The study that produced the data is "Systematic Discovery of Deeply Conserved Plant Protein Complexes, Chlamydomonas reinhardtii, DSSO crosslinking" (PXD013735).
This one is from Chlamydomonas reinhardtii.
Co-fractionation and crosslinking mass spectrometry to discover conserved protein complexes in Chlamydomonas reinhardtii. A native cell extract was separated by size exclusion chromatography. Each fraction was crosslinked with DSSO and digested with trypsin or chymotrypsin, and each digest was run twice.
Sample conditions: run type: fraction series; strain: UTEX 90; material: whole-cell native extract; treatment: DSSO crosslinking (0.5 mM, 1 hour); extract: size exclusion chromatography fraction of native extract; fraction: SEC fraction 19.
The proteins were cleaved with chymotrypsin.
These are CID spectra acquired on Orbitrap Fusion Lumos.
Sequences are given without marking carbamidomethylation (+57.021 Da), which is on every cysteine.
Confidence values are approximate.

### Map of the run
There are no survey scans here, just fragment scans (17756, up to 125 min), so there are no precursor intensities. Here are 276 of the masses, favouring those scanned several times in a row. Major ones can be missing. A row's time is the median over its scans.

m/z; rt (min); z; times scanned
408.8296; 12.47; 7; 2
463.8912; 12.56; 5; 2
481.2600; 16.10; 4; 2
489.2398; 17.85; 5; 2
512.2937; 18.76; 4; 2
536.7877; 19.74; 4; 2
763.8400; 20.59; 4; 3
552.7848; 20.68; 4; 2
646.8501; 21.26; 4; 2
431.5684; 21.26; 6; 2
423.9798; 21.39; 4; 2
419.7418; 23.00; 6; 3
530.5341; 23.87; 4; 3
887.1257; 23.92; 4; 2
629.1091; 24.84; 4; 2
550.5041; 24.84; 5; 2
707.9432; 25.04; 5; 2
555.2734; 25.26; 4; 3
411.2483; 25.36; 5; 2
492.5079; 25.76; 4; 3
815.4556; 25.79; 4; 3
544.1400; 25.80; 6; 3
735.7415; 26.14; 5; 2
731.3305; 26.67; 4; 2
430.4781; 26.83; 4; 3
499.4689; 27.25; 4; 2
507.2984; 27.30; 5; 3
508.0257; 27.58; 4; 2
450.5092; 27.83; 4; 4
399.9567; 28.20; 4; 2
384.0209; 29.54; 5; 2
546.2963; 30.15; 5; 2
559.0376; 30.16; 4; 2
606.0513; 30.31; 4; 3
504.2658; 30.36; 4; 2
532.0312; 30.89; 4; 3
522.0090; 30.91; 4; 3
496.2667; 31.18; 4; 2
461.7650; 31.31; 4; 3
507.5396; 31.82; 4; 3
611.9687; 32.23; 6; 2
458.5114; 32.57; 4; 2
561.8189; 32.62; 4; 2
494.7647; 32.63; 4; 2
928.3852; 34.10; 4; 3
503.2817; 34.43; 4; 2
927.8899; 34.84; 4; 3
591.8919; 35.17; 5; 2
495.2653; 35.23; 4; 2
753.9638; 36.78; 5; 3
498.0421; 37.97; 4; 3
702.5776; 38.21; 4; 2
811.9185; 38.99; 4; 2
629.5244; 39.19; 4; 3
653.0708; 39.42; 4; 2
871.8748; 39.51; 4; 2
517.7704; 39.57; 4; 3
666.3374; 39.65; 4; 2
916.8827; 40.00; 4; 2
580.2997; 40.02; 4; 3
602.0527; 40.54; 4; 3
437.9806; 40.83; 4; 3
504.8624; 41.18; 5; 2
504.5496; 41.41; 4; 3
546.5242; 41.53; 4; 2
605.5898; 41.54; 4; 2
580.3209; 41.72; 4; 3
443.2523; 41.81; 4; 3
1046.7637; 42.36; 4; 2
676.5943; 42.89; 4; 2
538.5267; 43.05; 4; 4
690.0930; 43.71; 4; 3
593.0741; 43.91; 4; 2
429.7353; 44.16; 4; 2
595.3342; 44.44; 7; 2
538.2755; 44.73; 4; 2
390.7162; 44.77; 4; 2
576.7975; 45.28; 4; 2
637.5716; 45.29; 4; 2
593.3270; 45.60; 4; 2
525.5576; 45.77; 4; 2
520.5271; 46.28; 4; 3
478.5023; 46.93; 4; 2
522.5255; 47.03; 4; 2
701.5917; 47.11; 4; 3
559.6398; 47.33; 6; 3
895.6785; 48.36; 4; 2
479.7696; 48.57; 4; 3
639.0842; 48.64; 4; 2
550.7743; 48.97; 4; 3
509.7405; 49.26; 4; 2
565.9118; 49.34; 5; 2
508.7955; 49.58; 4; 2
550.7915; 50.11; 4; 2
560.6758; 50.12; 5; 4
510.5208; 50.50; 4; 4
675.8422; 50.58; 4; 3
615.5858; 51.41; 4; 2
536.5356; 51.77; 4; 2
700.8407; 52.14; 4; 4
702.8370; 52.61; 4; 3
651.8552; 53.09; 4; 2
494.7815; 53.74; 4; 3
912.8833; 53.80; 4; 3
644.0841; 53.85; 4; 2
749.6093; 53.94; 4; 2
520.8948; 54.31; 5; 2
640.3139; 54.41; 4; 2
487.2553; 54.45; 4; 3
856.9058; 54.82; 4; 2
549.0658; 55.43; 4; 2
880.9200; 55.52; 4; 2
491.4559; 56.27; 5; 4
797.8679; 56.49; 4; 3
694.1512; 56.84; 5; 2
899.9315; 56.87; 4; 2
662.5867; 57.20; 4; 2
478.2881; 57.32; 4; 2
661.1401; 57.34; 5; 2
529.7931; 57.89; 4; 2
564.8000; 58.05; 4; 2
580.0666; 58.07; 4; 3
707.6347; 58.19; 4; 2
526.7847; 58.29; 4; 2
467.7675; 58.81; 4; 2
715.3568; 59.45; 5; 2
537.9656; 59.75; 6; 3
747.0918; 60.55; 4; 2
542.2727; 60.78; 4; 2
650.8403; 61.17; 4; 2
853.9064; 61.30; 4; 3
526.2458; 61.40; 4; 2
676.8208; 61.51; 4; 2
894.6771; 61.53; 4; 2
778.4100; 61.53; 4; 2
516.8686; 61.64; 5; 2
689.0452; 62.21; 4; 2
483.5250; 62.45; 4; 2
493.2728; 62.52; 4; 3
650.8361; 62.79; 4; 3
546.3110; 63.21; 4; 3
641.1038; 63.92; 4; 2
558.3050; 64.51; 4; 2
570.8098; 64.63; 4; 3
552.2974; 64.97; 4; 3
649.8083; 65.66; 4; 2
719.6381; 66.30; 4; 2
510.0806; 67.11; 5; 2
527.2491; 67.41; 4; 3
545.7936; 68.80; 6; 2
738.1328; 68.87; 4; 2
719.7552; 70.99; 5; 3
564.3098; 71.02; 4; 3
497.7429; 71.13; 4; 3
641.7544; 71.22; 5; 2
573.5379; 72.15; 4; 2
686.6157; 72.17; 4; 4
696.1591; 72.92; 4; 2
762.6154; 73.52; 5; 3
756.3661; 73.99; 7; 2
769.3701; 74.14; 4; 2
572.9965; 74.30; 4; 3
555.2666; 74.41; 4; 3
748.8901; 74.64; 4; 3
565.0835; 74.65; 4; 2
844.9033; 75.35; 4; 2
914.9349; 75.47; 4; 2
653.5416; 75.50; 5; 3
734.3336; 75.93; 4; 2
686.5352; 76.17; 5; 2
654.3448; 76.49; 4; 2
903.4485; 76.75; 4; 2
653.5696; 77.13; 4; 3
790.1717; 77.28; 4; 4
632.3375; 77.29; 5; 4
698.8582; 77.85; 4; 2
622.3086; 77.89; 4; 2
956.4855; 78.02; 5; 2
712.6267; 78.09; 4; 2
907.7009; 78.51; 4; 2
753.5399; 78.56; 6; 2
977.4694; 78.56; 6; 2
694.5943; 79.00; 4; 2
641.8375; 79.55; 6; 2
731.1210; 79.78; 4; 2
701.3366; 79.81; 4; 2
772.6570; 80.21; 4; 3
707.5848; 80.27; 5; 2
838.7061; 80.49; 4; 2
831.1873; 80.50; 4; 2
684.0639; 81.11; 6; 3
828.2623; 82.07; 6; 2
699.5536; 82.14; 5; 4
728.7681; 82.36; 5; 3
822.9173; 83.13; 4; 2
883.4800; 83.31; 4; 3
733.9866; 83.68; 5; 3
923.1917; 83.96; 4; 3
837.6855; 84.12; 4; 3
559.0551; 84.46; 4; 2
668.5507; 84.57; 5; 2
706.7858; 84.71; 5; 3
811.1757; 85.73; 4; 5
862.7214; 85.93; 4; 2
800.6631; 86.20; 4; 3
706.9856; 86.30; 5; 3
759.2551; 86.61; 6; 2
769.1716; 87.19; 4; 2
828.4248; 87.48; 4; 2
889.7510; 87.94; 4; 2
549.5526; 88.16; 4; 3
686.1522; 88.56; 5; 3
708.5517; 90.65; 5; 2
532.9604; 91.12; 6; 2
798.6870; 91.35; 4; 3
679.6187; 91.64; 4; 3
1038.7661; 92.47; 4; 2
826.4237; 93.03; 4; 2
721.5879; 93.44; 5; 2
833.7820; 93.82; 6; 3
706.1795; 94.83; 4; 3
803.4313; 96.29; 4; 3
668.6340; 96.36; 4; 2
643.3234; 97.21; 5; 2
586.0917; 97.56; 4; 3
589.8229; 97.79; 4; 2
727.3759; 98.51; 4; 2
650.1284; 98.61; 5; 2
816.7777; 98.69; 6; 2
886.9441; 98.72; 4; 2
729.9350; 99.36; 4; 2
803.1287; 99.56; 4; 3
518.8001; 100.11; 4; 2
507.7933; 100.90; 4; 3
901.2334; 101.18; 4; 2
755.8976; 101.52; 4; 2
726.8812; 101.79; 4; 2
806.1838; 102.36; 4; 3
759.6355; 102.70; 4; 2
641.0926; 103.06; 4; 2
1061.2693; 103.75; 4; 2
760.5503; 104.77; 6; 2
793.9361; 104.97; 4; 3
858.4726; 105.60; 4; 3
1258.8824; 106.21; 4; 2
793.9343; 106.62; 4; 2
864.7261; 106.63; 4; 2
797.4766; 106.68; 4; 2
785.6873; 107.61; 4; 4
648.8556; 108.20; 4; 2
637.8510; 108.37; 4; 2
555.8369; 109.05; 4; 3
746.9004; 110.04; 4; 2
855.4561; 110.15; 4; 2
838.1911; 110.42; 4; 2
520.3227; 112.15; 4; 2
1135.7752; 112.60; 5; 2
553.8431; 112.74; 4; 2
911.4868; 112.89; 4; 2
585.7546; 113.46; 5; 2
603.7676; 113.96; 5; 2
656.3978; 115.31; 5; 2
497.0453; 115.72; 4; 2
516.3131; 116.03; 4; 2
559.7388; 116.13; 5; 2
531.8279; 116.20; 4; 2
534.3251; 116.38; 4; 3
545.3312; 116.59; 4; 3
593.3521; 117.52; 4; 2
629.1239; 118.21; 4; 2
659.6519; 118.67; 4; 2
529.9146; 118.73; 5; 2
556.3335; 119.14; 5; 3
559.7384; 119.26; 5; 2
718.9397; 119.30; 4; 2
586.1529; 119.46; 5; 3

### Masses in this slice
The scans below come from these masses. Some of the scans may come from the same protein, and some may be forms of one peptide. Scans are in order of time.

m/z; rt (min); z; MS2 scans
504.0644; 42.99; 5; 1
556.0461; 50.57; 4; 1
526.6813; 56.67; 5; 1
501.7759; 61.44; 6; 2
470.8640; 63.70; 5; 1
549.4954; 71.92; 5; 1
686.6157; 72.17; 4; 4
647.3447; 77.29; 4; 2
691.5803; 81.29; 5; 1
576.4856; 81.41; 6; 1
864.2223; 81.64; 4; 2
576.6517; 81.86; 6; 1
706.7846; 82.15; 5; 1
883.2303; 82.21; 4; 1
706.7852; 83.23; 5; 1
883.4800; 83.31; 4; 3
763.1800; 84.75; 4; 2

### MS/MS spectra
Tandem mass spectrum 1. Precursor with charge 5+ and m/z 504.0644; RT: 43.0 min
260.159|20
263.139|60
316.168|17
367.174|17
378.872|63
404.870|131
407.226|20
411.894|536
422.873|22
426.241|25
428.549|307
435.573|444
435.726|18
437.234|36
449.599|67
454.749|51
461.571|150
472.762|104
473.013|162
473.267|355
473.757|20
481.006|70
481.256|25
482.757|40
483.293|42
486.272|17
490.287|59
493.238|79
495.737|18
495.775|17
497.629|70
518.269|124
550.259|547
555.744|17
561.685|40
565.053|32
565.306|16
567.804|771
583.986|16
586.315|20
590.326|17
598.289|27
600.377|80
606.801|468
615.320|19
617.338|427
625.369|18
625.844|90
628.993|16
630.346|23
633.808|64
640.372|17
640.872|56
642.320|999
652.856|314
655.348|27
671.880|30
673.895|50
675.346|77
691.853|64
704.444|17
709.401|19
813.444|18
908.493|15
What each peak is:
* 642.320 = y(13)^2
* 567.804 = b(10)^2
* 550.259 = y(11)^2
* 411.894 = b(11)^3
* 606.801 = y(12)^2
* 435.573 = b(12)^3
* 617.338 = b(11)^2
* 473.267 = b(13)^3
* 652.856 = b(12)^2
* 428.549 = y(13)^3
* 461.571 = y(14)^3
* 404.870 = y(12)^3
* 518.269 = b(9)^2
* 493.238 = y(10)^2
* 691.853 = y(14)^2
* 633.808 = y(13)-17^2
* 378.872 = b(10)^3
* 598.289 = y(12)-17^2
* 709.401 = b(13)^2
* 435.726 = y(9)^2
* 367.174 = y(11)^3
Putative peptide: HGRQNTLLDVVAINDSGGVKQASH
Confidence in the match: high
Other contenders: none found
Source protein: Glyceraldehyde-3-phosphate dehydrogenase A, chloroplastic (GAPA, P50362)

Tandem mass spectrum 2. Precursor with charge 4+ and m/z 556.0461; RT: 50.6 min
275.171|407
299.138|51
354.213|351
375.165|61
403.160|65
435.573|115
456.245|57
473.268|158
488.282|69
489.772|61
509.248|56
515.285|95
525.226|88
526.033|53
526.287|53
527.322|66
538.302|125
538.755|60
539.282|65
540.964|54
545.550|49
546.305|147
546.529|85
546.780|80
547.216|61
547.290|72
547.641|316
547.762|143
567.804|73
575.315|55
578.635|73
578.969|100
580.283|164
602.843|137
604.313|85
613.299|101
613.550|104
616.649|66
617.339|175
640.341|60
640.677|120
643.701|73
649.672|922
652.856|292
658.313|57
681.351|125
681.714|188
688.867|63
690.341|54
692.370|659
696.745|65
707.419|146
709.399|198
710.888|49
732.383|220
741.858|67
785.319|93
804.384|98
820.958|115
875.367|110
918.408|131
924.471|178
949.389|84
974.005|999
Against scan 1, this peptide measures about 295.13 Da lighter. Shared peaks include scan 1's b(10)^2, b(11)^2, b(12)^2, b(12)^3, b(13)^2 and b(13)^3.
What each peak is:
* 974.005 = b(19)^2
* 649.672 = b(19)^3
* 692.370 = b(20)^3
* 275.171 = y(2)
* 652.856 = b(12)^2
* 709.399 = b(13)^2
* 924.471 = b(18)^2
* 617.339 = b(11)^2
* 473.268 = b(13)^3
* 435.573 = b(12)^3
* 578.969 = b(16)^3 iso1
* 804.384 = y(8)
* 567.804 = b(10)^2
* 578.635 = b(16)^3
* 488.282 = y(5)
* 616.649 = b(18)^3
* 575.315 = y(6)
* 690.341 = y(7)
Putative peptide: HGRQNTLLDVVAINDSGGVKQ
Confidence in the match: very high
Other contenders: none found
Source protein: Glyceraldehyde-3-phosphate dehydrogenase A, chloroplastic (GAPA, P50362)

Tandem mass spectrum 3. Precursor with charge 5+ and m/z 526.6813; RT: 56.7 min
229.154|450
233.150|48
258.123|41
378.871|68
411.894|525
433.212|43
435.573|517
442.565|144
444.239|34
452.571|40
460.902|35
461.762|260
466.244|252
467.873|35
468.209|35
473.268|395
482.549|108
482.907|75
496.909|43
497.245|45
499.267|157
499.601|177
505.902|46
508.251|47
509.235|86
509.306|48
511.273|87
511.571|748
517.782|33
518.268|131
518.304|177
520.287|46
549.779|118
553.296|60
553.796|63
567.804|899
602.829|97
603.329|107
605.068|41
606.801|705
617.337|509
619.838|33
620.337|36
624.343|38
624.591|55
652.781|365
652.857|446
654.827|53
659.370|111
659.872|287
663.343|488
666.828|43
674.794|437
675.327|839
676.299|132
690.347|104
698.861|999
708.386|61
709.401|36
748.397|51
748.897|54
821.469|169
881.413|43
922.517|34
Compared with scan 1, this peptide measures about 113.08 Da heavier. Shared peaks include that scan's b(10)^2, b(10)^3, b(11)^2, b(11)^3, b(12)^2, b(12)^3, b(13)^2 and b(13)^3. Shifted by that mass, divided by the ion's charge: scan 1's y(10)^2 to 549.779 (y(11)^2 here), y(11)^2 to 606.801 (y(12)^2 here), y(12)^2 to 663.343 (y(13)^2 here), y(12)^3 to 442.565 (y(13)^3 here), y(13)^2 to 698.861 (y(14)^2 here).
What each peak is:
* 698.861 = y(14)^2
* 567.804 = b(10)^2
* 606.801 = y(12)^2
* 411.894 = b(11)^3
* 435.573 = b(12)^3
* 617.337 = b(11)^2
* 663.343 = y(13)^2
* 652.857 = b(12)^2
* 473.268 = b(13)^3
* 466.244 = y(14)^3
* 499.601 = y(15)^3 iso1
* 821.469 = y(8)-18
* 499.267 = y(15)^3
* 442.565 = y(13)^3
* 518.268 = b(9)^2
* 549.779 = y(11)^2
* 690.347 = y(14)-17^2
* 378.871 = b(10)^3
* 748.897 = y(15)^2 iso1
* 654.827 = y(13)-17^2
* 748.397 = y(15)^2
* 709.401 = b(13)^2
Putative peptide: HGRQNTLLDVVAINDSGGVKQASHL
Confidence in the match: high
Other contenders: none found
Source protein: Glyceraldehyde-3-phosphate dehydrogenase A, chloroplastic (GAPA, P50362)

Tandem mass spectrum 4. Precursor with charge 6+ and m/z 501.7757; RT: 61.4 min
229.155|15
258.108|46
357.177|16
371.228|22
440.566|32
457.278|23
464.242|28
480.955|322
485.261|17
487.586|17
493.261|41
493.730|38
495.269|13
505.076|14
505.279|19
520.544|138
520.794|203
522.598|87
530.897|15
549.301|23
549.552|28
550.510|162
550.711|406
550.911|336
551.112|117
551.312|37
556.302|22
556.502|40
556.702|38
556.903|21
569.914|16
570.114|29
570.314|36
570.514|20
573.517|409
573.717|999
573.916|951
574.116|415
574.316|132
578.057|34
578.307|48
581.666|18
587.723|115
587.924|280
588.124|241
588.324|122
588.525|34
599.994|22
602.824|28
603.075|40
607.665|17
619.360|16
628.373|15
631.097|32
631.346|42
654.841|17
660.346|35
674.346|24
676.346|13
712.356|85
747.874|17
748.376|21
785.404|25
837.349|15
What each peak is:
* 480.955 = y(13)^3
* 522.598 = b(15)^3
* 258.108 = b(3)
* 464.242 = b(9)^2
* 674.346 = y(6)
* 357.177 = b(4)
* 619.360 = y(11)-18^2
* 229.155 = y(2)
* 628.373 = y(11)^2
* 676.346 = b(13)^2
Putative peptide: AADVKIVDDSHISVDGKQIKIVSSRDPL
Confidence in the match: high
Other contenders: none found
Source protein: Glyceraldehyde-3-phosphate dehydrogenase A, chloroplastic (GAPA, P50362)

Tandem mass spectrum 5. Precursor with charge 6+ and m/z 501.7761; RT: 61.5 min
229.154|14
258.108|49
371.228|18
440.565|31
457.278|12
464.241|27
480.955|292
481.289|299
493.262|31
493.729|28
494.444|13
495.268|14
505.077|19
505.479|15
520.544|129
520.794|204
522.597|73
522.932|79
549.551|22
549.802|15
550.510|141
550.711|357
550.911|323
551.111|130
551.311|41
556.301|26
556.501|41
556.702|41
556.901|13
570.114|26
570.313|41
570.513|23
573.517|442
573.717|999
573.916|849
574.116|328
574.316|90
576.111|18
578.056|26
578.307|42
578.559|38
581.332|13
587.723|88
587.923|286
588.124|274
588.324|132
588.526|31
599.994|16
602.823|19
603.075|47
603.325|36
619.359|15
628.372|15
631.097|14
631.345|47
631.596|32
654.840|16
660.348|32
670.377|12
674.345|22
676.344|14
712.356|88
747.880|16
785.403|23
The same precursor as scan 4 and at about the same time. Shared peaks include that scan's b(3), b(9)^2, b(13)^2, b(15)^3, y(2), y(6), y(11)^2 and y(13)^3.
What each peak is:
* 481.289 = y(13)^3 iso1
* 480.955 = y(13)^3
* 522.932 = b(15)^3 iso1
* 522.597 = b(15)^3
* 258.108 = b(3)
* 464.241 = b(9)^2
* 674.345 = y(6)
* 628.372 = y(11)^2
* 229.154 = y(2)
* 676.344 = b(13)^2
* 581.332 = y(16)^3
Putative peptide: AADVKIVDDSHISVDGKQIKIVSSRDPL
Confidence in the match: high
Other contenders: none found
Source protein: Glyceraldehyde-3-phosphate dehydrogenase A, chloroplastic (GAPA, P50362)

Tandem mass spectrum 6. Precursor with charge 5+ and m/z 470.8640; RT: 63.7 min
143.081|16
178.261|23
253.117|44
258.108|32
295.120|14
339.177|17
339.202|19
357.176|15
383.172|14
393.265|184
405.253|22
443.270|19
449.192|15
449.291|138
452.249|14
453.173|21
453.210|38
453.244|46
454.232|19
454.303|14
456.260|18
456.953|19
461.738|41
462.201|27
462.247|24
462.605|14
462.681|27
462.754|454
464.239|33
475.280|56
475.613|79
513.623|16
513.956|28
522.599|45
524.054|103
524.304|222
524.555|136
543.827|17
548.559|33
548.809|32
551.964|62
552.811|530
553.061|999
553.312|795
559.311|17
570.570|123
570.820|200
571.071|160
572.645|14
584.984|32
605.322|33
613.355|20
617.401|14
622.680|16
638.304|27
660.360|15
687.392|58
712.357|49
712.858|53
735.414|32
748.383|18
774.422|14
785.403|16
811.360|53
Compared with scan 4, the neutral mass is about 655.33 Da lighter. Shared peaks include that scan's b(3), b(4), b(9)^2 and b(15)^3.
What each peak is:
* 393.265 = y(7)^2
* 475.613 = y(13)^3 iso1
* 551.964 = y(15)^3
* 475.280 = y(13)^3
* 522.599 = b(15)^3
* 464.239 = b(9)^2
* 584.984 = y(16)^3
* 258.108 = b(3)
* 513.956 = y(14)^3 iso1
* 543.827 = y(10)^2
* 513.623 = y(14)^3
* 143.081 = b(2)
* 622.680 = y(17)^3
* 357.176 = b(4)
Putative peptide: AADVKIVDDSHISVDGKQIKIV
Confidence in the match: high
Other contenders: none found
Source protein: Glyceraldehyde-3-phosphate dehydrogenase A, chloroplastic (GAPA, P50362)

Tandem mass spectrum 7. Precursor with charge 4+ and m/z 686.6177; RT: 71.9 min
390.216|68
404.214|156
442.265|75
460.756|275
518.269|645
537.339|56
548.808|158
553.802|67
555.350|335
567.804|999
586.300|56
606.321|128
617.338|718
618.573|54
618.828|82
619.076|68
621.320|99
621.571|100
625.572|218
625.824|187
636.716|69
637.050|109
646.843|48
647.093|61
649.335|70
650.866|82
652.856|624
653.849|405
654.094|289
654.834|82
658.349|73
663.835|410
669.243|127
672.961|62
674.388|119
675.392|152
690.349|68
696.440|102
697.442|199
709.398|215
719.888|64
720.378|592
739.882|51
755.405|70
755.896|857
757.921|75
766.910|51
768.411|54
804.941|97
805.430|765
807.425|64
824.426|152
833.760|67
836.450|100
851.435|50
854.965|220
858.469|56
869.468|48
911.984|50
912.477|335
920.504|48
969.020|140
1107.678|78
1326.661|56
Relative to scan 3, this peptide measures about 114.07 Da heavier. Shared peaks include scan 3's b(9)^2, b(10)^2, b(11)^2, b(12)^2 and b(13)^2. Moved by the same mass, divided by the ion's charge: scan 3's y(12)^2 to 663.835 (y(13)^2 here), y(13)^2 to 720.378 (y(14)^2 here), y(14)^2 to 755.896 (y(15)^2 here), y(15)^2 to 805.430 (y(16)^2 here).
What each peak is:
* 567.804 = b(10)^2
* 755.896 = y(15)^2
* 805.430 = y(16)^2
* 617.338 = b(11)^2
* 518.269 = b(9)^2
* 652.856 = b(12)^2
* 720.378 = y(14)^2
* 663.835 = y(13)^2
* 912.477 = y(18)^2
* 460.756 = b(8)^2
* 854.965 = y(17)^2
* 709.398 = b(13)^2
* 548.808 = y(11)^2
* 404.214 = b(7)^2
* 824.426 = b(15)^2
* 969.020 = y(19)^2
* 606.321 = y(12)^2
* 654.834 = y(13)-18^2
* 442.265 = int. NTLL
* 833.760 = b(24)^3
* 807.425 = b(7)
* 1326.661 = y(13)
* 766.910 = b(14)^2
* 920.504 = b(8)
* 869.468 = y(25)^3
Putative peptide: HGRQNTLLDVVAIN[+0.9840]DSGGVKQASHLL
Confidence in the match: high
Other contenders: none found
Source protein: Glyceraldehyde-3-phosphate dehydrogenase A, chloroplastic (GAPA, P50362)

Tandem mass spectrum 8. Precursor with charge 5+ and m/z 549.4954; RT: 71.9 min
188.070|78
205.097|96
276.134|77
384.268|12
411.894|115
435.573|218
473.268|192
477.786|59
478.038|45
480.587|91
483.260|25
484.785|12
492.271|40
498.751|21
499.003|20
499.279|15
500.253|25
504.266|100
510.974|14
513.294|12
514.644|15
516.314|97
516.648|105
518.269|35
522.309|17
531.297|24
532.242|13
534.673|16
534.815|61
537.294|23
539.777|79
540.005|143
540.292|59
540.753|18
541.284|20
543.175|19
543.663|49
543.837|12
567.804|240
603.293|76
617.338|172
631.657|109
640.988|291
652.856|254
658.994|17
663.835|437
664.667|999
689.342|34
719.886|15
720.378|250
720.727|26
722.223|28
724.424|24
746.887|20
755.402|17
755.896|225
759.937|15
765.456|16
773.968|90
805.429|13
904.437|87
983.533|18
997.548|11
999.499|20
What each peak is:
* 663.835 = y(13)^2
* 652.856 = b(12)^2
* 720.378 = y(14)^2
* 567.804 = b(10)^2
* 755.896 = y(15)^2
* 435.573 = b(12)^3
* 473.268 = b(13)^3
* 617.338 = b(11)^2
* 411.894 = b(11)^3
* 504.266 = y(15)^3
* 480.587 = y(14)^3
* 540.292 = y(11)-17^2
* 518.269 = b(9)^2
* 500.253 = int. RQNT
* 537.294 = y(16)^3
* 746.887 = y(15)-18^2
* 805.429 = y(16)^2
Putative peptide: HGRQNTLLDVVAIN[+0.9840]DSGGVKQASHLL
Confidence in the match: low
Other contenders: HGRQNTLLDVVAINDSGGVKQ[+0.9840]ASHLL (very low)
Source protein: Glyceraldehyde-3-phosphate dehydrogenase A, chloroplastic (GAPA, P50362), if the peptide is right

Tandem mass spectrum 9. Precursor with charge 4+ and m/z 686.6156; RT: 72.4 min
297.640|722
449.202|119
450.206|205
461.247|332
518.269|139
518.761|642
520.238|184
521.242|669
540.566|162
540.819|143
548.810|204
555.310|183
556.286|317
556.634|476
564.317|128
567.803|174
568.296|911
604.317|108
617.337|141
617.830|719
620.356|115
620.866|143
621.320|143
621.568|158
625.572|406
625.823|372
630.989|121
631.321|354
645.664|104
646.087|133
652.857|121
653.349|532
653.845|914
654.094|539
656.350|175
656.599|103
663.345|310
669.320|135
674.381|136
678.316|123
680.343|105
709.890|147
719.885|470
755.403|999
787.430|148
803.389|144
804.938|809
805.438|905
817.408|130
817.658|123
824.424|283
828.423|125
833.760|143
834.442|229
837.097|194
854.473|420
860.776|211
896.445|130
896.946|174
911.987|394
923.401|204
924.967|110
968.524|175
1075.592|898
Same precursor as scan 7. A modification may sit on another residue here, which would move the fragments between the two sites. The peaks in common include scan 7's b(15)^2, b(24)^3 and y(11)^2.
What each peak is:
* 755.403 = y(15)^2
* 568.296 = b(10)^2
* 805.438 = y(16)^2 iso1
* 1075.592 = y(21)^2
* 804.938 = y(16)^2
* 297.640 = b(5)^2
* 617.830 = b(11)^2
* 518.761 = b(9)^2
* 653.349 = b(12)^2
* 719.885 = y(14)^2
* 854.473 = y(17)^2
* 911.987 = y(18)^2
* 461.247 = b(8)^2
* 663.345 = y(13)^2
* 824.424 = b(15)^2
* 548.810 = y(11)^2
* 968.524 = y(19)^2
* 896.946 = b(17)^2 iso1
* 709.890 = b(13)^2
* 833.760 = b(24)^3
* 896.445 = b(17)^2
* 924.967 = b(18)^2
Putative peptide: HGRQN[+0.9840]TLLDVVAINDSGGVKQASHLL
Confidence in the match: moderate
Other contenders: HGRQ[+0.9840]NTLLDVVAINDSGGVKQASHLL (very low)
Source protein: Glyceraldehyde-3-phosphate dehydrogenase A, chloroplastic (GAPA, P50362)

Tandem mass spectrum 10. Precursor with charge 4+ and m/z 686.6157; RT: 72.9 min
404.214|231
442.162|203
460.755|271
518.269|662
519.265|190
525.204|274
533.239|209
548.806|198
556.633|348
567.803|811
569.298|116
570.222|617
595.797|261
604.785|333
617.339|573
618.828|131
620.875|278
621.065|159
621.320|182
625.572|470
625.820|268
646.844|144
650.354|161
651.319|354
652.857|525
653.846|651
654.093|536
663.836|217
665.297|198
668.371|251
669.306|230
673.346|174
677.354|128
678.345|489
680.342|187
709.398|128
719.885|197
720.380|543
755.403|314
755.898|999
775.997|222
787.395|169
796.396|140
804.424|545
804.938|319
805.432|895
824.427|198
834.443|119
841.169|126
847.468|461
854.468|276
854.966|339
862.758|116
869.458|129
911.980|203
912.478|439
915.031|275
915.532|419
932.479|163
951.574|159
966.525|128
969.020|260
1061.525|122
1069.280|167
Same precursor as scan 7. Recurring here: that scan's y(13)^2, y(14)^2, y(15)^2, y(16)^2, y(17)^2, y(18)^2, y(19)^2 and y(25)^3.
What each peak is:
* 755.898 = y(15)^2
* 805.432 = y(16)^2
* 567.803 = b(10)^2
* 518.269 = b(9)^2
* 617.339 = b(11)^2
* 720.380 = y(14)^2
* 652.857 = b(12)^2
* 912.478 = y(18)^2
* 854.966 = y(17)^2
* 460.755 = b(8)^2
* 969.020 = y(19)^2
* 668.371 = y(6)
* 404.214 = b(7)^2
* 663.836 = y(13)^2
* 824.427 = b(15)^2
* 548.806 = y(11)^2
* 650.354 = y(6)-18
* 869.458 = y(25)^3
* 709.398 = b(13)^2
Putative peptide: HGRQNTLLDVVAIN[+0.9840]DSGGVKQASHLL
Confidence in the match: high
Other contenders: none found
Source protein: Glyceraldehyde-3-phosphate dehydrogenase A, chloroplastic (GAPA, P50362)

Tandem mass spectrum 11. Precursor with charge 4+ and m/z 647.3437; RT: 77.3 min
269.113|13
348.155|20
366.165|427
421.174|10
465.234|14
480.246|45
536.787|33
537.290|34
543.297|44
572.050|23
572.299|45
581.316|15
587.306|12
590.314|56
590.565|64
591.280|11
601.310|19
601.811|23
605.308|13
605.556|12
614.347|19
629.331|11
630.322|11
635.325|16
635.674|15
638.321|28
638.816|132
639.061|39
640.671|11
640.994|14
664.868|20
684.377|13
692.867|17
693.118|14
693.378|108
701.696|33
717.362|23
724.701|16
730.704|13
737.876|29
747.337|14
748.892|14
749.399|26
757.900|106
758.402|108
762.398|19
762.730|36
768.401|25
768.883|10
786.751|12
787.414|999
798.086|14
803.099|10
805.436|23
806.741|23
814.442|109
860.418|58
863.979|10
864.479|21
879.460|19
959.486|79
What each peak is:
* 814.442 = y(16)^2
* 693.378 = y(14)^2
* 758.402 = y(15)^2 iso1
* 757.900 = y(15)^2
* 959.486 = b(8)
* 860.418 = b(7)
* 480.246 = b(8)^2
* 543.297 = y(16)^3
* 537.290 = b(9)^2 iso1
* 536.787 = b(9)^2
* 749.399 = b(21)^3
* 768.401 = b(22)^3
* 805.436 = y(16)-18^2
* 601.811 = b(10)^2 iso1
* 864.479 = y(17)^2 iso1
* 664.868 = y(13)^2
* 601.310 = b(10)^2
* 614.347 = y(12)^2
* 879.460 = b(16)-18^2
* 747.337 = b(6)
* 748.892 = y(15)-18^2
* 684.377 = y(14)-18^2
* 863.979 = y(17)^2
Putative peptide: KEM[+15.9949]NIDLVIEGTGVFIDKVGAGKH
Confidence in the match: high
Other contenders: none found
Source protein: Glyceraldehyde-3-phosphate dehydrogenase A, chloroplastic (GAPA, P50362)

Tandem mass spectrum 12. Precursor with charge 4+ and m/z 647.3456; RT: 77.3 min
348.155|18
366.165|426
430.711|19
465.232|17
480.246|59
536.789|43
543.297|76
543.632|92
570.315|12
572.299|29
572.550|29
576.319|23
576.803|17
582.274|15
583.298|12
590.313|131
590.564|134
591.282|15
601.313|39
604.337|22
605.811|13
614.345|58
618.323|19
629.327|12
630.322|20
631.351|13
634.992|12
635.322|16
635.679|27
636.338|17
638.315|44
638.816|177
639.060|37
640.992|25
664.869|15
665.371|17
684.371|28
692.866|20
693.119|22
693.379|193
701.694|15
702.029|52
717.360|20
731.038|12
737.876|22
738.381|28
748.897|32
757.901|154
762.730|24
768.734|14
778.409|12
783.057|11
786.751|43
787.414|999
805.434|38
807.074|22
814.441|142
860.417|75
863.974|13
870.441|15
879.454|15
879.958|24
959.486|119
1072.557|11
The same precursor as scan 11 and at about the same time. Shared peaks include scan 11's b(10)^2, y(12)^2, y(13)^2, y(14)^2, y(15)^2, y(16)^2, y(16)^3 and y(17)^2.
What each peak is:
* 693.379 = y(14)^2
* 757.901 = y(15)^2
* 814.441 = y(16)^2
* 959.486 = b(8)
* 543.632 = y(16)^3 iso1
* 543.297 = y(16)^3
* 860.417 = b(7)
* 480.246 = b(8)^2
* 614.345 = y(12)^2
* 536.789 = b(9)^2
* 601.313 = b(10)^2
* 805.434 = y(16)-18^2
* 748.897 = y(15)-18^2
* 684.371 = y(14)-18^2
* 879.958 = b(16)-17^2
* 576.319 = y(17)^3
* 430.711 = b(7)^2
* 665.371 = y(13)^2 iso1
* 664.869 = y(13)^2
* 879.454 = b(16)-18^2
* 863.974 = y(17)^2
Putative peptide: KEM[+15.9949]NIDLVIEGTGVFIDKVGAGKH
Confidence in the match: high
Other contenders: none found
Source protein: Glyceraldehyde-3-phosphate dehydrogenase A, chloroplastic (GAPA, P50362)

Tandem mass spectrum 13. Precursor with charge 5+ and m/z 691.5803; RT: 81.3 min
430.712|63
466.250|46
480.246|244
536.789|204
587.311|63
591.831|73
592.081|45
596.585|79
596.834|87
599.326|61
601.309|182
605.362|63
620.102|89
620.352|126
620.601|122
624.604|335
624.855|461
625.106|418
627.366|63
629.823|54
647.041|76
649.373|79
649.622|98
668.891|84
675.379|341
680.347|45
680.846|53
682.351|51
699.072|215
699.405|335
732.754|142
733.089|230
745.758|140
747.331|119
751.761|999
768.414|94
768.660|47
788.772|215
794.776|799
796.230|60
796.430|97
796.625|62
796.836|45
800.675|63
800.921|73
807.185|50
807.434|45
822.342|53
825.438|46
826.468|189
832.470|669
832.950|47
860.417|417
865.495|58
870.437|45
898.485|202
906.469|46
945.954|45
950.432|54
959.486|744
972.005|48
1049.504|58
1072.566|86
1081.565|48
Relative to scan 12, the neutral mass is about 867.51 Da heavier. Shared peaks include that scan's b(7), b(7)^2, b(8), b(8)^2, b(9)^2 and b(10)^2. Shifted by that mass, divided by the ion's charge: scan 12's y(16)^3 to 832.470 (y(25)^3 here), y(17)^3 to 865.495 (y(26)^3 here).
What each peak is:
* 751.761 = y(23)^3
* 794.776 = y(24)^3
* 959.486 = b(8)
* 832.470 = y(25)^3
* 860.417 = b(7)
* 699.405 = y(21)^3 iso1
* 480.246 = b(8)^2
* 733.089 = y(22)^3 iso1
* 699.072 = y(21)^3
* 536.789 = b(9)^2
* 601.309 = b(10)^2
* 732.754 = y(22)^3
* 747.331 = b(6)
* 1072.566 = b(9)
* 668.891 = y(14)^2
* 647.041 = y(19)^3
* 430.712 = b(7)^2
* 865.495 = y(26)^3
* 629.823 = b(11)^2
* 680.846 = b(12)^2 iso1
* 680.347 = b(12)^2
Putative peptide: KEM[+15.9949]NIDLVIEGTGVFIDKVGAGKHIQAGASKVL
Confidence in the match: high
Other contenders: none found
Source protein: Glyceraldehyde-3-phosphate dehydrogenase A, chloroplastic (GAPA, P50362)

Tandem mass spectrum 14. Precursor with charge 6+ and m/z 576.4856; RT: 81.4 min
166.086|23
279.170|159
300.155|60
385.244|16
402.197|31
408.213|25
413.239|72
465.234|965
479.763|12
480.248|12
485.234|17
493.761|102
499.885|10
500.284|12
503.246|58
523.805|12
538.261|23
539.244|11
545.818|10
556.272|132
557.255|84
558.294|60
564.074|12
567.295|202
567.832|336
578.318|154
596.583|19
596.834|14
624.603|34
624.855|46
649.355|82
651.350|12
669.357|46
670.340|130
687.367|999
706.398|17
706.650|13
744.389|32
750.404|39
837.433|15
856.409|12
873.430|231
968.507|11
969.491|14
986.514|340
What each peak is:
* 567.832 = y(11)-17^2
* 279.170 = y(6)-17^2
* 480.248 = b(8)^2
Putative peptide: KEM[+15.9949]NIDLVIEGTGVFIDKVGAGKHIQAGASKVL
Confidence in the match: low
Other contenders: none found
Source protein: Glyceraldehyde-3-phosphate dehydrogenase A, chloroplastic (GAPA, P50362), if the peptide is right

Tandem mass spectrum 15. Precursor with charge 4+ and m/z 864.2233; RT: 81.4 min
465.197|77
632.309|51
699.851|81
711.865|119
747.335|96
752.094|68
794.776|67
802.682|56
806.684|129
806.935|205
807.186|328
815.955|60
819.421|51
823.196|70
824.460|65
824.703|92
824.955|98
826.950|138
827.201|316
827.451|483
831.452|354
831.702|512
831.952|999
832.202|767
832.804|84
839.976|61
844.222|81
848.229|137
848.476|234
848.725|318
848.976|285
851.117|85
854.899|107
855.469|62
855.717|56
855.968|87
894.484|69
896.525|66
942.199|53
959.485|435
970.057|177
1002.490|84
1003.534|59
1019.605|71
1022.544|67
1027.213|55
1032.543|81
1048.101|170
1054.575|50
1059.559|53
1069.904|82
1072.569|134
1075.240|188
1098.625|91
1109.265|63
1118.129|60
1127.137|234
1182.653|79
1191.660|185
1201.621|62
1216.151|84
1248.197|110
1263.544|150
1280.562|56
Same neutral mass as scan 13, at another charge and at about the same time. The peaks in common include scan 13's b(6), b(8), b(9) and y(24)^3.
What each peak is:
* 832.202 = y(32)^4
* 959.485 = b(8)
* 848.725 = precursor-64^4 iso2
* 848.976 = precursor-64^4 iso3
* 848.476 = precursor-64^4 iso1
* 1127.137 = y(23)^2
* 1075.240 = b(31)^3
* 1191.660 = y(24)^2
* 970.057 = y(19)^2
* 1048.101 = y(21)^2
* 848.229 = precursor-64^4
* 1072.569 = b(9)
* 1248.197 = y(25)^2
* 747.335 = b(6)
* 1098.625 = y(22)^2
* 1216.151 = b(23)^2
* 1032.543 = b(30)^3
* 699.851 = b(13)-18^2
* 1182.653 = y(24)-18^2
* 894.484 = b(25)^3
* 794.776 = y(24)^3
* 896.525 = y(18)^2
* 1109.265 = y(32)^3
* 1201.621 = b(10)
* 839.976 = y(17)^2
* 1118.129 = y(23)-18^2
* 1003.534 = b(29)^3
* 1059.559 = b(19)^2
* 632.309 = b(5)
Putative peptide: KEM[+15.9949]NIDLVIEGTGVFIDKVGAGKHIQAGASKVL
Confidence in the match: very high
Other contenders: none found
Source protein: Glyceraldehyde-3-phosphate dehydrogenase A, chloroplastic (GAPA, P50362)

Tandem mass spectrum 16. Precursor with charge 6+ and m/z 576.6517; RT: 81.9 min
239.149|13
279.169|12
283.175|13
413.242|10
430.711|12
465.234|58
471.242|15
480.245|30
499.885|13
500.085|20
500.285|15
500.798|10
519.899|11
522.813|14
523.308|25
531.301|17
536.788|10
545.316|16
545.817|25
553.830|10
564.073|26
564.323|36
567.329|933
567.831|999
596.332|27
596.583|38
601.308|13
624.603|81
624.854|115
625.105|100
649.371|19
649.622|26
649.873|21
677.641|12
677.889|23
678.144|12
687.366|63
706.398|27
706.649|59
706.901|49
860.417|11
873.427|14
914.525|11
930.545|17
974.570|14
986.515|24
What each peak is: no assignments
Putative peptide: unidentified

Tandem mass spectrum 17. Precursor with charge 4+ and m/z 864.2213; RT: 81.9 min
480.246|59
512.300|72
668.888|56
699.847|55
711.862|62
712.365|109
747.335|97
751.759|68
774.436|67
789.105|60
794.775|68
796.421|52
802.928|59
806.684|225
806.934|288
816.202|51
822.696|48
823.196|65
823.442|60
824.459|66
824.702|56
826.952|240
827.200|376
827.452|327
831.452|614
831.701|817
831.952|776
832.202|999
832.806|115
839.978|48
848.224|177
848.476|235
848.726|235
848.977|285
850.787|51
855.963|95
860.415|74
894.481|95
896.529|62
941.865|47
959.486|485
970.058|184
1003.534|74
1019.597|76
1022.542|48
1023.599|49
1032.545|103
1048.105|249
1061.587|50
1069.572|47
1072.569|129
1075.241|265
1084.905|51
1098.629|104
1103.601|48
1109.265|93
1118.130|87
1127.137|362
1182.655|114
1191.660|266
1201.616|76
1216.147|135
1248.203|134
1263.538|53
Same precursor as scan 15 and at about the same time. Shared peaks include scan 15's y(21)^2, y(22)^2, y(23)^2, y(24)^2, y(24)^3, y(25)^2, y(32)^3 and y(32)^4.
What each peak is:
* 832.202 = y(32)^4
* 959.486 = b(8)
* 1127.137 = y(23)^2
* 848.977 = precursor-64^4 iso3
* 1191.660 = y(24)^2
* 1075.241 = b(31)^3
* 1048.105 = y(21)^2
* 848.476 = precursor-64^4 iso1
* 848.726 = precursor-64^4 iso2
* 970.058 = y(19)^2
* 848.224 = precursor-64^4
* 1216.147 = b(23)^2
* 1248.203 = y(25)^2
* 1072.569 = b(9)
* 1182.655 = y(24)-18^2
* 1098.629 = y(22)^2
* 1032.545 = b(30)^3
* 747.335 = b(6)
* 894.481 = b(25)^3
* 1109.265 = y(32)^3
* 1118.130 = y(23)-18^2
* 1019.597 = y(20)^2
* 1201.616 = b(10)
* 1003.534 = b(29)^3
* 860.415 = b(7)
* 512.300 = y(10)^2
* 751.759 = y(23)^3
* 794.775 = y(24)^3
* 896.529 = y(18)^2
* 480.246 = b(8)^2
* 668.888 = y(14)^2
* 699.847 = b(13)-18^2
* 796.421 = b(7)-64
* 1023.599 = y(10)
* 839.978 = y(17)^2
Putative peptide: KEM[+15.9949]NIDLVIEGTGVFIDKVGAGKHIQAGASKVL
Confidence in the match: very high
Other contenders: none found
Source protein: Glyceraldehyde-3-phosphate dehydrogenase A, chloroplastic (GAPA, P50362)

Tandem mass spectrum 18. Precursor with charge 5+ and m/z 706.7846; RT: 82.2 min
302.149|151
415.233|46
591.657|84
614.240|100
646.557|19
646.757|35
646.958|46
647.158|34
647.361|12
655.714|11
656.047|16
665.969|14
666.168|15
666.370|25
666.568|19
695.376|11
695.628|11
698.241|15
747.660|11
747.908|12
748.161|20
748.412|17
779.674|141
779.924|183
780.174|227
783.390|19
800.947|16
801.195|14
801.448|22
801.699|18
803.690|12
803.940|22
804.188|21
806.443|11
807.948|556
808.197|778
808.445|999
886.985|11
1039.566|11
What each peak is:
* 302.149 = y(2)
* 415.233 = y(3)
* 783.390 = b(15)^2
* 656.047 = y(17)^3 iso1
* 655.714 = y(17)^3
Putative peptide: AADVKIVDDSHISVDGKQIKIVSSRDPLQLPW
Confidence in the match: low
Other contenders: none found
Source protein: Glyceraldehyde-3-phosphate dehydrogenase A, chloroplastic (GAPA, P50362), if the peptide is right

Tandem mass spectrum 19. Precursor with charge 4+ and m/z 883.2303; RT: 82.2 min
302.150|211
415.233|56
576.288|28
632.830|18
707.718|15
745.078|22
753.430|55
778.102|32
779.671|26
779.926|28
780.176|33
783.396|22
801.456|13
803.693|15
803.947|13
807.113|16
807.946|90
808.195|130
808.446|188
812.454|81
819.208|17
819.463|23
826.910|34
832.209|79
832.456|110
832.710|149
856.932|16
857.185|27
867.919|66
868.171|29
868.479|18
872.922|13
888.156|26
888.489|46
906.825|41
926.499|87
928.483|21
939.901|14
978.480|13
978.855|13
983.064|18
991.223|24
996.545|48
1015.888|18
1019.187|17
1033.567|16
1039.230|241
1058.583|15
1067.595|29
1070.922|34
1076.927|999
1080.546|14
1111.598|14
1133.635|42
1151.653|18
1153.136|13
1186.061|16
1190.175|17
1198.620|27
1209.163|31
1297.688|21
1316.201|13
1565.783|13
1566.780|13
Relative to scan 6, the neutral mass is about 1179.61 Da heavier. Moved by the same mass, divided by the ion's charge: that scan's y(7)^2 to 983.064 (y(17)^2 here), y(10)^2 to 1133.635 (y(20)^2 here), y(13)^3 to 868.479 (y(23)^3 here), y(14)^3 to 906.825 (y(24)^3 here), y(17)^3 to 1015.888 (y(27)^3 here).
What each peak is:
* 1076.927 = b(30)^3
* 1039.230 = b(29)^3
* 302.150 = y(2)
* 926.499 = b(26)^3
* 812.454 = b(8)
* 415.233 = y(3)
* 753.430 = y(6)
* 996.545 = b(28)^3
* 888.489 = b(25)^3 iso1
* 1133.635 = y(20)^2
* 906.825 = y(24)^3
* 778.102 = b(22)^3
* 576.288 = b(11)^2
* 1198.620 = y(10)
* 888.156 = b(25)^3
* 783.396 = b(15)^2
* 745.078 = b(21)^3
* 1297.688 = y(11)
* 983.064 = y(17)^2
* 1015.888 = y(27)^3
* 632.830 = b(12)^2
* 868.479 = y(23)^3
* 1190.175 = y(21)^2
* 807.113 = b(23)^3
* 1058.583 = y(28)^3
* 1111.598 = y(9)
* 1566.780 = b(15) iso1
* 1565.783 = b(15)
Putative peptide: AADVKIVDDSHISVDGKQIKIVSSRDPLQLPW
Confidence in the match: high
Other contenders: none found
Source protein: Glyceraldehyde-3-phosphate dehydrogenase A, chloroplastic (GAPA, P50362)

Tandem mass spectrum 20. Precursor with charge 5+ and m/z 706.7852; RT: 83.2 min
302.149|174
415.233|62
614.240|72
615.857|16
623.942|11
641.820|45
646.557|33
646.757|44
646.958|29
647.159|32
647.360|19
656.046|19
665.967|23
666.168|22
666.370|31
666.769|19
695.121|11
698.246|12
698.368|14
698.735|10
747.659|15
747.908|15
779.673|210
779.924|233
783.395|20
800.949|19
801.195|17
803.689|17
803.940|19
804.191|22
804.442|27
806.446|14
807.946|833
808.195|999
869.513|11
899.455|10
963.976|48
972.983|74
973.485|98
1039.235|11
The same neutral mass as scan 19, in a different charge state. Recurring here: scan 19's b(15)^2, b(29)^3, y(2) and y(3).
What each peak is:
* 302.149 = y(2)
* 415.233 = y(3)
* 783.395 = b(15)^2
* 1039.235 = b(29)^3
Putative peptide: AADVKIVDDSHISVDGKQIKIVSSRDPLQLPW
Confidence in the match: low
Other contenders: none found
Source protein: Glyceraldehyde-3-phosphate dehydrogenase A, chloroplastic (GAPA, P50362), if the peptide is right

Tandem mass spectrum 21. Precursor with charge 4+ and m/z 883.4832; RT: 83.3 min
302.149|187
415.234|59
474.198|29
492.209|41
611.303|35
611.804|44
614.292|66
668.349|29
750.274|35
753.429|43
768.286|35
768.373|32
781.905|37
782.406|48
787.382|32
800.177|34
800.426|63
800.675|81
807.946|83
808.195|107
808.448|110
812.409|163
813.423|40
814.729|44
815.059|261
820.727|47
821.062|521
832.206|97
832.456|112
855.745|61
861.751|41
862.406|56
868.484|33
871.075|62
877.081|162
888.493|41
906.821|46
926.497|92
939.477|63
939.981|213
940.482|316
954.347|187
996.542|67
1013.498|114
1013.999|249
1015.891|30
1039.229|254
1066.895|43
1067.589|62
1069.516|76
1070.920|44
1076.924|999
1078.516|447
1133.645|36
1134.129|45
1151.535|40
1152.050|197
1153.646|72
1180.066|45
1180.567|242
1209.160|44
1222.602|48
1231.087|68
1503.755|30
What each peak is:
* 1076.924 = b(30)^3
* 940.482 = b(18)^2 iso1
* 1039.229 = b(29)^3
* 939.981 = b(18)^2
* 302.149 = y(2)
* 926.497 = b(26)^3
* 415.234 = y(3)
* 906.821 = y(24)^3
* 753.429 = y(6)
* 868.484 = y(23)^3
* 1015.891 = y(27)^3
Putative peptide: AADVKIVDDSHISVDGKQIKIVSSRDPLQLPW via the M+1 peak
Confidence in the match: high
Other contenders: none found
Source protein: Glyceraldehyde-3-phosphate dehydrogenase A, chloroplastic (GAPA, P50362)

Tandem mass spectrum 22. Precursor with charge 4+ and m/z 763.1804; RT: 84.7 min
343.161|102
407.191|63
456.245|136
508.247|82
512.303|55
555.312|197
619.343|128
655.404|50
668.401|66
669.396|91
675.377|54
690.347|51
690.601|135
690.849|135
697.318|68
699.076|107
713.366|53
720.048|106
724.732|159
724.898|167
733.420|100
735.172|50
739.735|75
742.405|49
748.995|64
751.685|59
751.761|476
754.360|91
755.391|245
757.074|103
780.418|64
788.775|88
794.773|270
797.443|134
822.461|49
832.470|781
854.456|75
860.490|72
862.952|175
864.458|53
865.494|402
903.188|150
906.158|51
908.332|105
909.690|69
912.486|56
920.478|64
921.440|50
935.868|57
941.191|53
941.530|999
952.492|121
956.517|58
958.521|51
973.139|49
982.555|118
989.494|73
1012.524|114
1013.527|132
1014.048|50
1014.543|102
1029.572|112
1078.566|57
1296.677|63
Relative to scan 17, this peptide measures about 404.16 Da lighter. Shared peaks include that scan's y(10)^2, y(23)^3 and y(24)^3. Moved by the same mass, divided by the ion's charge: that scan's b(7) to 456.245 (b(4) here), b(8) to 555.312 (b(5) here), b(9) to 668.401 (b(6) here), b(10) to 797.443 (b(7) here), b(23)^2 to 1014.048 (b(20)^2 here).
What each peak is:
* 941.530 = y(28)^3
* 832.470 = y(25)^3
* 751.761 = y(23)^3
* 865.494 = y(26)^3
* 794.773 = y(24)^3
* 555.312 = b(5)
* 903.188 = y(27)^3
* 456.245 = b(4)
* 797.443 = b(7)
* 1013.527 = b(10) iso1
* 1012.524 = b(10)
* 699.076 = y(21)^3
* 1014.543 = b(20)^2 iso1
* 343.161 = b(3)
* 854.456 = b(8)
* 668.401 = b(6)
* 780.418 = b(7)-17
* 912.486 = b(18)-18^2
* 512.303 = y(10)^2
* 1014.048 = b(20)^2
Putative peptide: NIDLVIEGTGVFIDKVGAGKHIQAGASKVL
Confidence in the match: high
Other contenders: none found
Source protein: Glyceraldehyde-3-phosphate dehydrogenase A, chloroplastic (GAPA, P50362)

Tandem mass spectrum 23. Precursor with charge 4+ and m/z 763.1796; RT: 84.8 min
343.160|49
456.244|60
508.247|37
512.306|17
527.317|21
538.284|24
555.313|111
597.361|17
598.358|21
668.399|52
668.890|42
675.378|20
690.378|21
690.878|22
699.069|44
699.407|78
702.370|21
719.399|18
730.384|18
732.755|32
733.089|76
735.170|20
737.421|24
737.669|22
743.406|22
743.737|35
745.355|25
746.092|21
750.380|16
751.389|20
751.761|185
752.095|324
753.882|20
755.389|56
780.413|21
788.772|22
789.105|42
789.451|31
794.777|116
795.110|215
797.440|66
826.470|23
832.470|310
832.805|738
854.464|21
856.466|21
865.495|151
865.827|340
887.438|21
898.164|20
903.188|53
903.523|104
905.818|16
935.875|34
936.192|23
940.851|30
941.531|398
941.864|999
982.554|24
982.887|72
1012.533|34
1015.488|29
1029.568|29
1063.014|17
Same precursor as scan 22 and at about the same time. Shared peaks include scan 22's y(10)^2, y(21)^3, y(23)^3, y(24)^3, y(25)^3, y(26)^3, y(27)^3 and y(28)^3.
What each peak is:
* 941.864 = y(28)^3 iso1
* 832.805 = y(25)^3 iso1
* 941.531 = y(28)^3
* 865.827 = y(26)^3 iso1
* 752.095 = y(23)^3 iso1
* 832.470 = y(25)^3
* 795.110 = y(24)^3 iso1
* 751.761 = y(23)^3
* 865.495 = y(26)^3
* 794.777 = y(24)^3
* 555.313 = b(5)
* 903.523 = y(27)^3 iso1
* 699.407 = y(21)^3 iso1
* 733.089 = y(22)^3 iso1
* 797.440 = b(7)
* 456.244 = b(4)
* 903.188 = y(27)^3
* 668.399 = b(6)
* 343.160 = b(3)
* 699.069 = y(21)^3
* 668.890 = y(14)^2
* 1012.533 = b(10)
* 732.755 = y(22)^3
* 538.284 = b(5)-17
* 826.470 = a(8)
* 854.464 = b(8)
* 527.317 = a(5)
* 780.413 = b(7)-17
* 512.306 = y(10)^2
Putative peptide: NIDLVIEGTGVFIDKVGAGKHIQAGASKVL
Confidence in the match: high
Other contenders: none found
Source protein: Glyceraldehyde-3-phosphate dehydrogenase A, chloroplastic (GAPA, P50362)

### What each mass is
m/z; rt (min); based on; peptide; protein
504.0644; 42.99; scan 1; HGRQNTLLDVVAINDSGGVKQASH; GAPA
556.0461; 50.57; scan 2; HGRQNTLLDVVAINDSGGVKQ; GAPA
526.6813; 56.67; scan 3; HGRQNTLLDVVAINDSGGVKQASHL; GAPA
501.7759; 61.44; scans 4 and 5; AADVKIVDDSHISVDGKQIKIVSSRDPL; GAPA
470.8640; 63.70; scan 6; AADVKIVDDSHISVDGKQIKIV; GAPA
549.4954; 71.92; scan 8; HGRQNTLLDVVAIN[+0.9840]DSGGVKQASHLL (only a guess); GAPA, if the peptide is right
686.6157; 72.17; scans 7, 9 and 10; HGRQNTLLDVVAIN[+0.9840]DSGGVKQASHLL; GAPA
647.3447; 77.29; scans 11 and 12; KEM[+15.9949]NIDLVIEGTGVFIDKVGAGKH; GAPA
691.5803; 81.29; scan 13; KEM[+15.9949]NIDLVIEGTGVFIDKVGAGKHIQAGASKVL; GAPA
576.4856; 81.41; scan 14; KEM[+15.9949]NIDLVIEGTGVFIDKVGAGKHIQAGASKVL (uncertain); GAPA, if the peptide is right
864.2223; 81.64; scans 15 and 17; KEM[+15.9949]NIDLVIEGTGVFIDKVGAGKHIQAGASKVL; GAPA
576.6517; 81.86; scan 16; unassigned; -
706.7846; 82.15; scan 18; AADVKIVDDSHISVDGKQIKIVSSRDPLQLPW (uncertain); GAPA, if the peptide is right
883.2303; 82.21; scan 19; AADVKIVDDSHISVDGKQIKIVSSRDPLQLPW; GAPA
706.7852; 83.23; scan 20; AADVKIVDDSHISVDGKQIKIVSSRDPLQLPW (uncertain); GAPA, if the peptide is right
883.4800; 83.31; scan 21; AADVKIVDDSHISVDGKQIKIVSSRDPLQLPW via the M+1 peak; GAPA
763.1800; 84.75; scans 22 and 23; NIDLVIEGTGVFIDKVGAGKHIQAGASKVL; GAPA

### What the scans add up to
- Scans 1, 2, 3, 4, 5, 6, 7, 9, 10, 11, 12, 13, 15, 17, 19, 21, 22 and 23: 10 peptides of Glyceraldehyde-3-phosphate dehydrogenase A, chloroplastic (GAPA, P50362). These scans cover residues 57-82 and 92-156 of its 374 residues. Scans 8, 14, 18 and 20 may belong here too.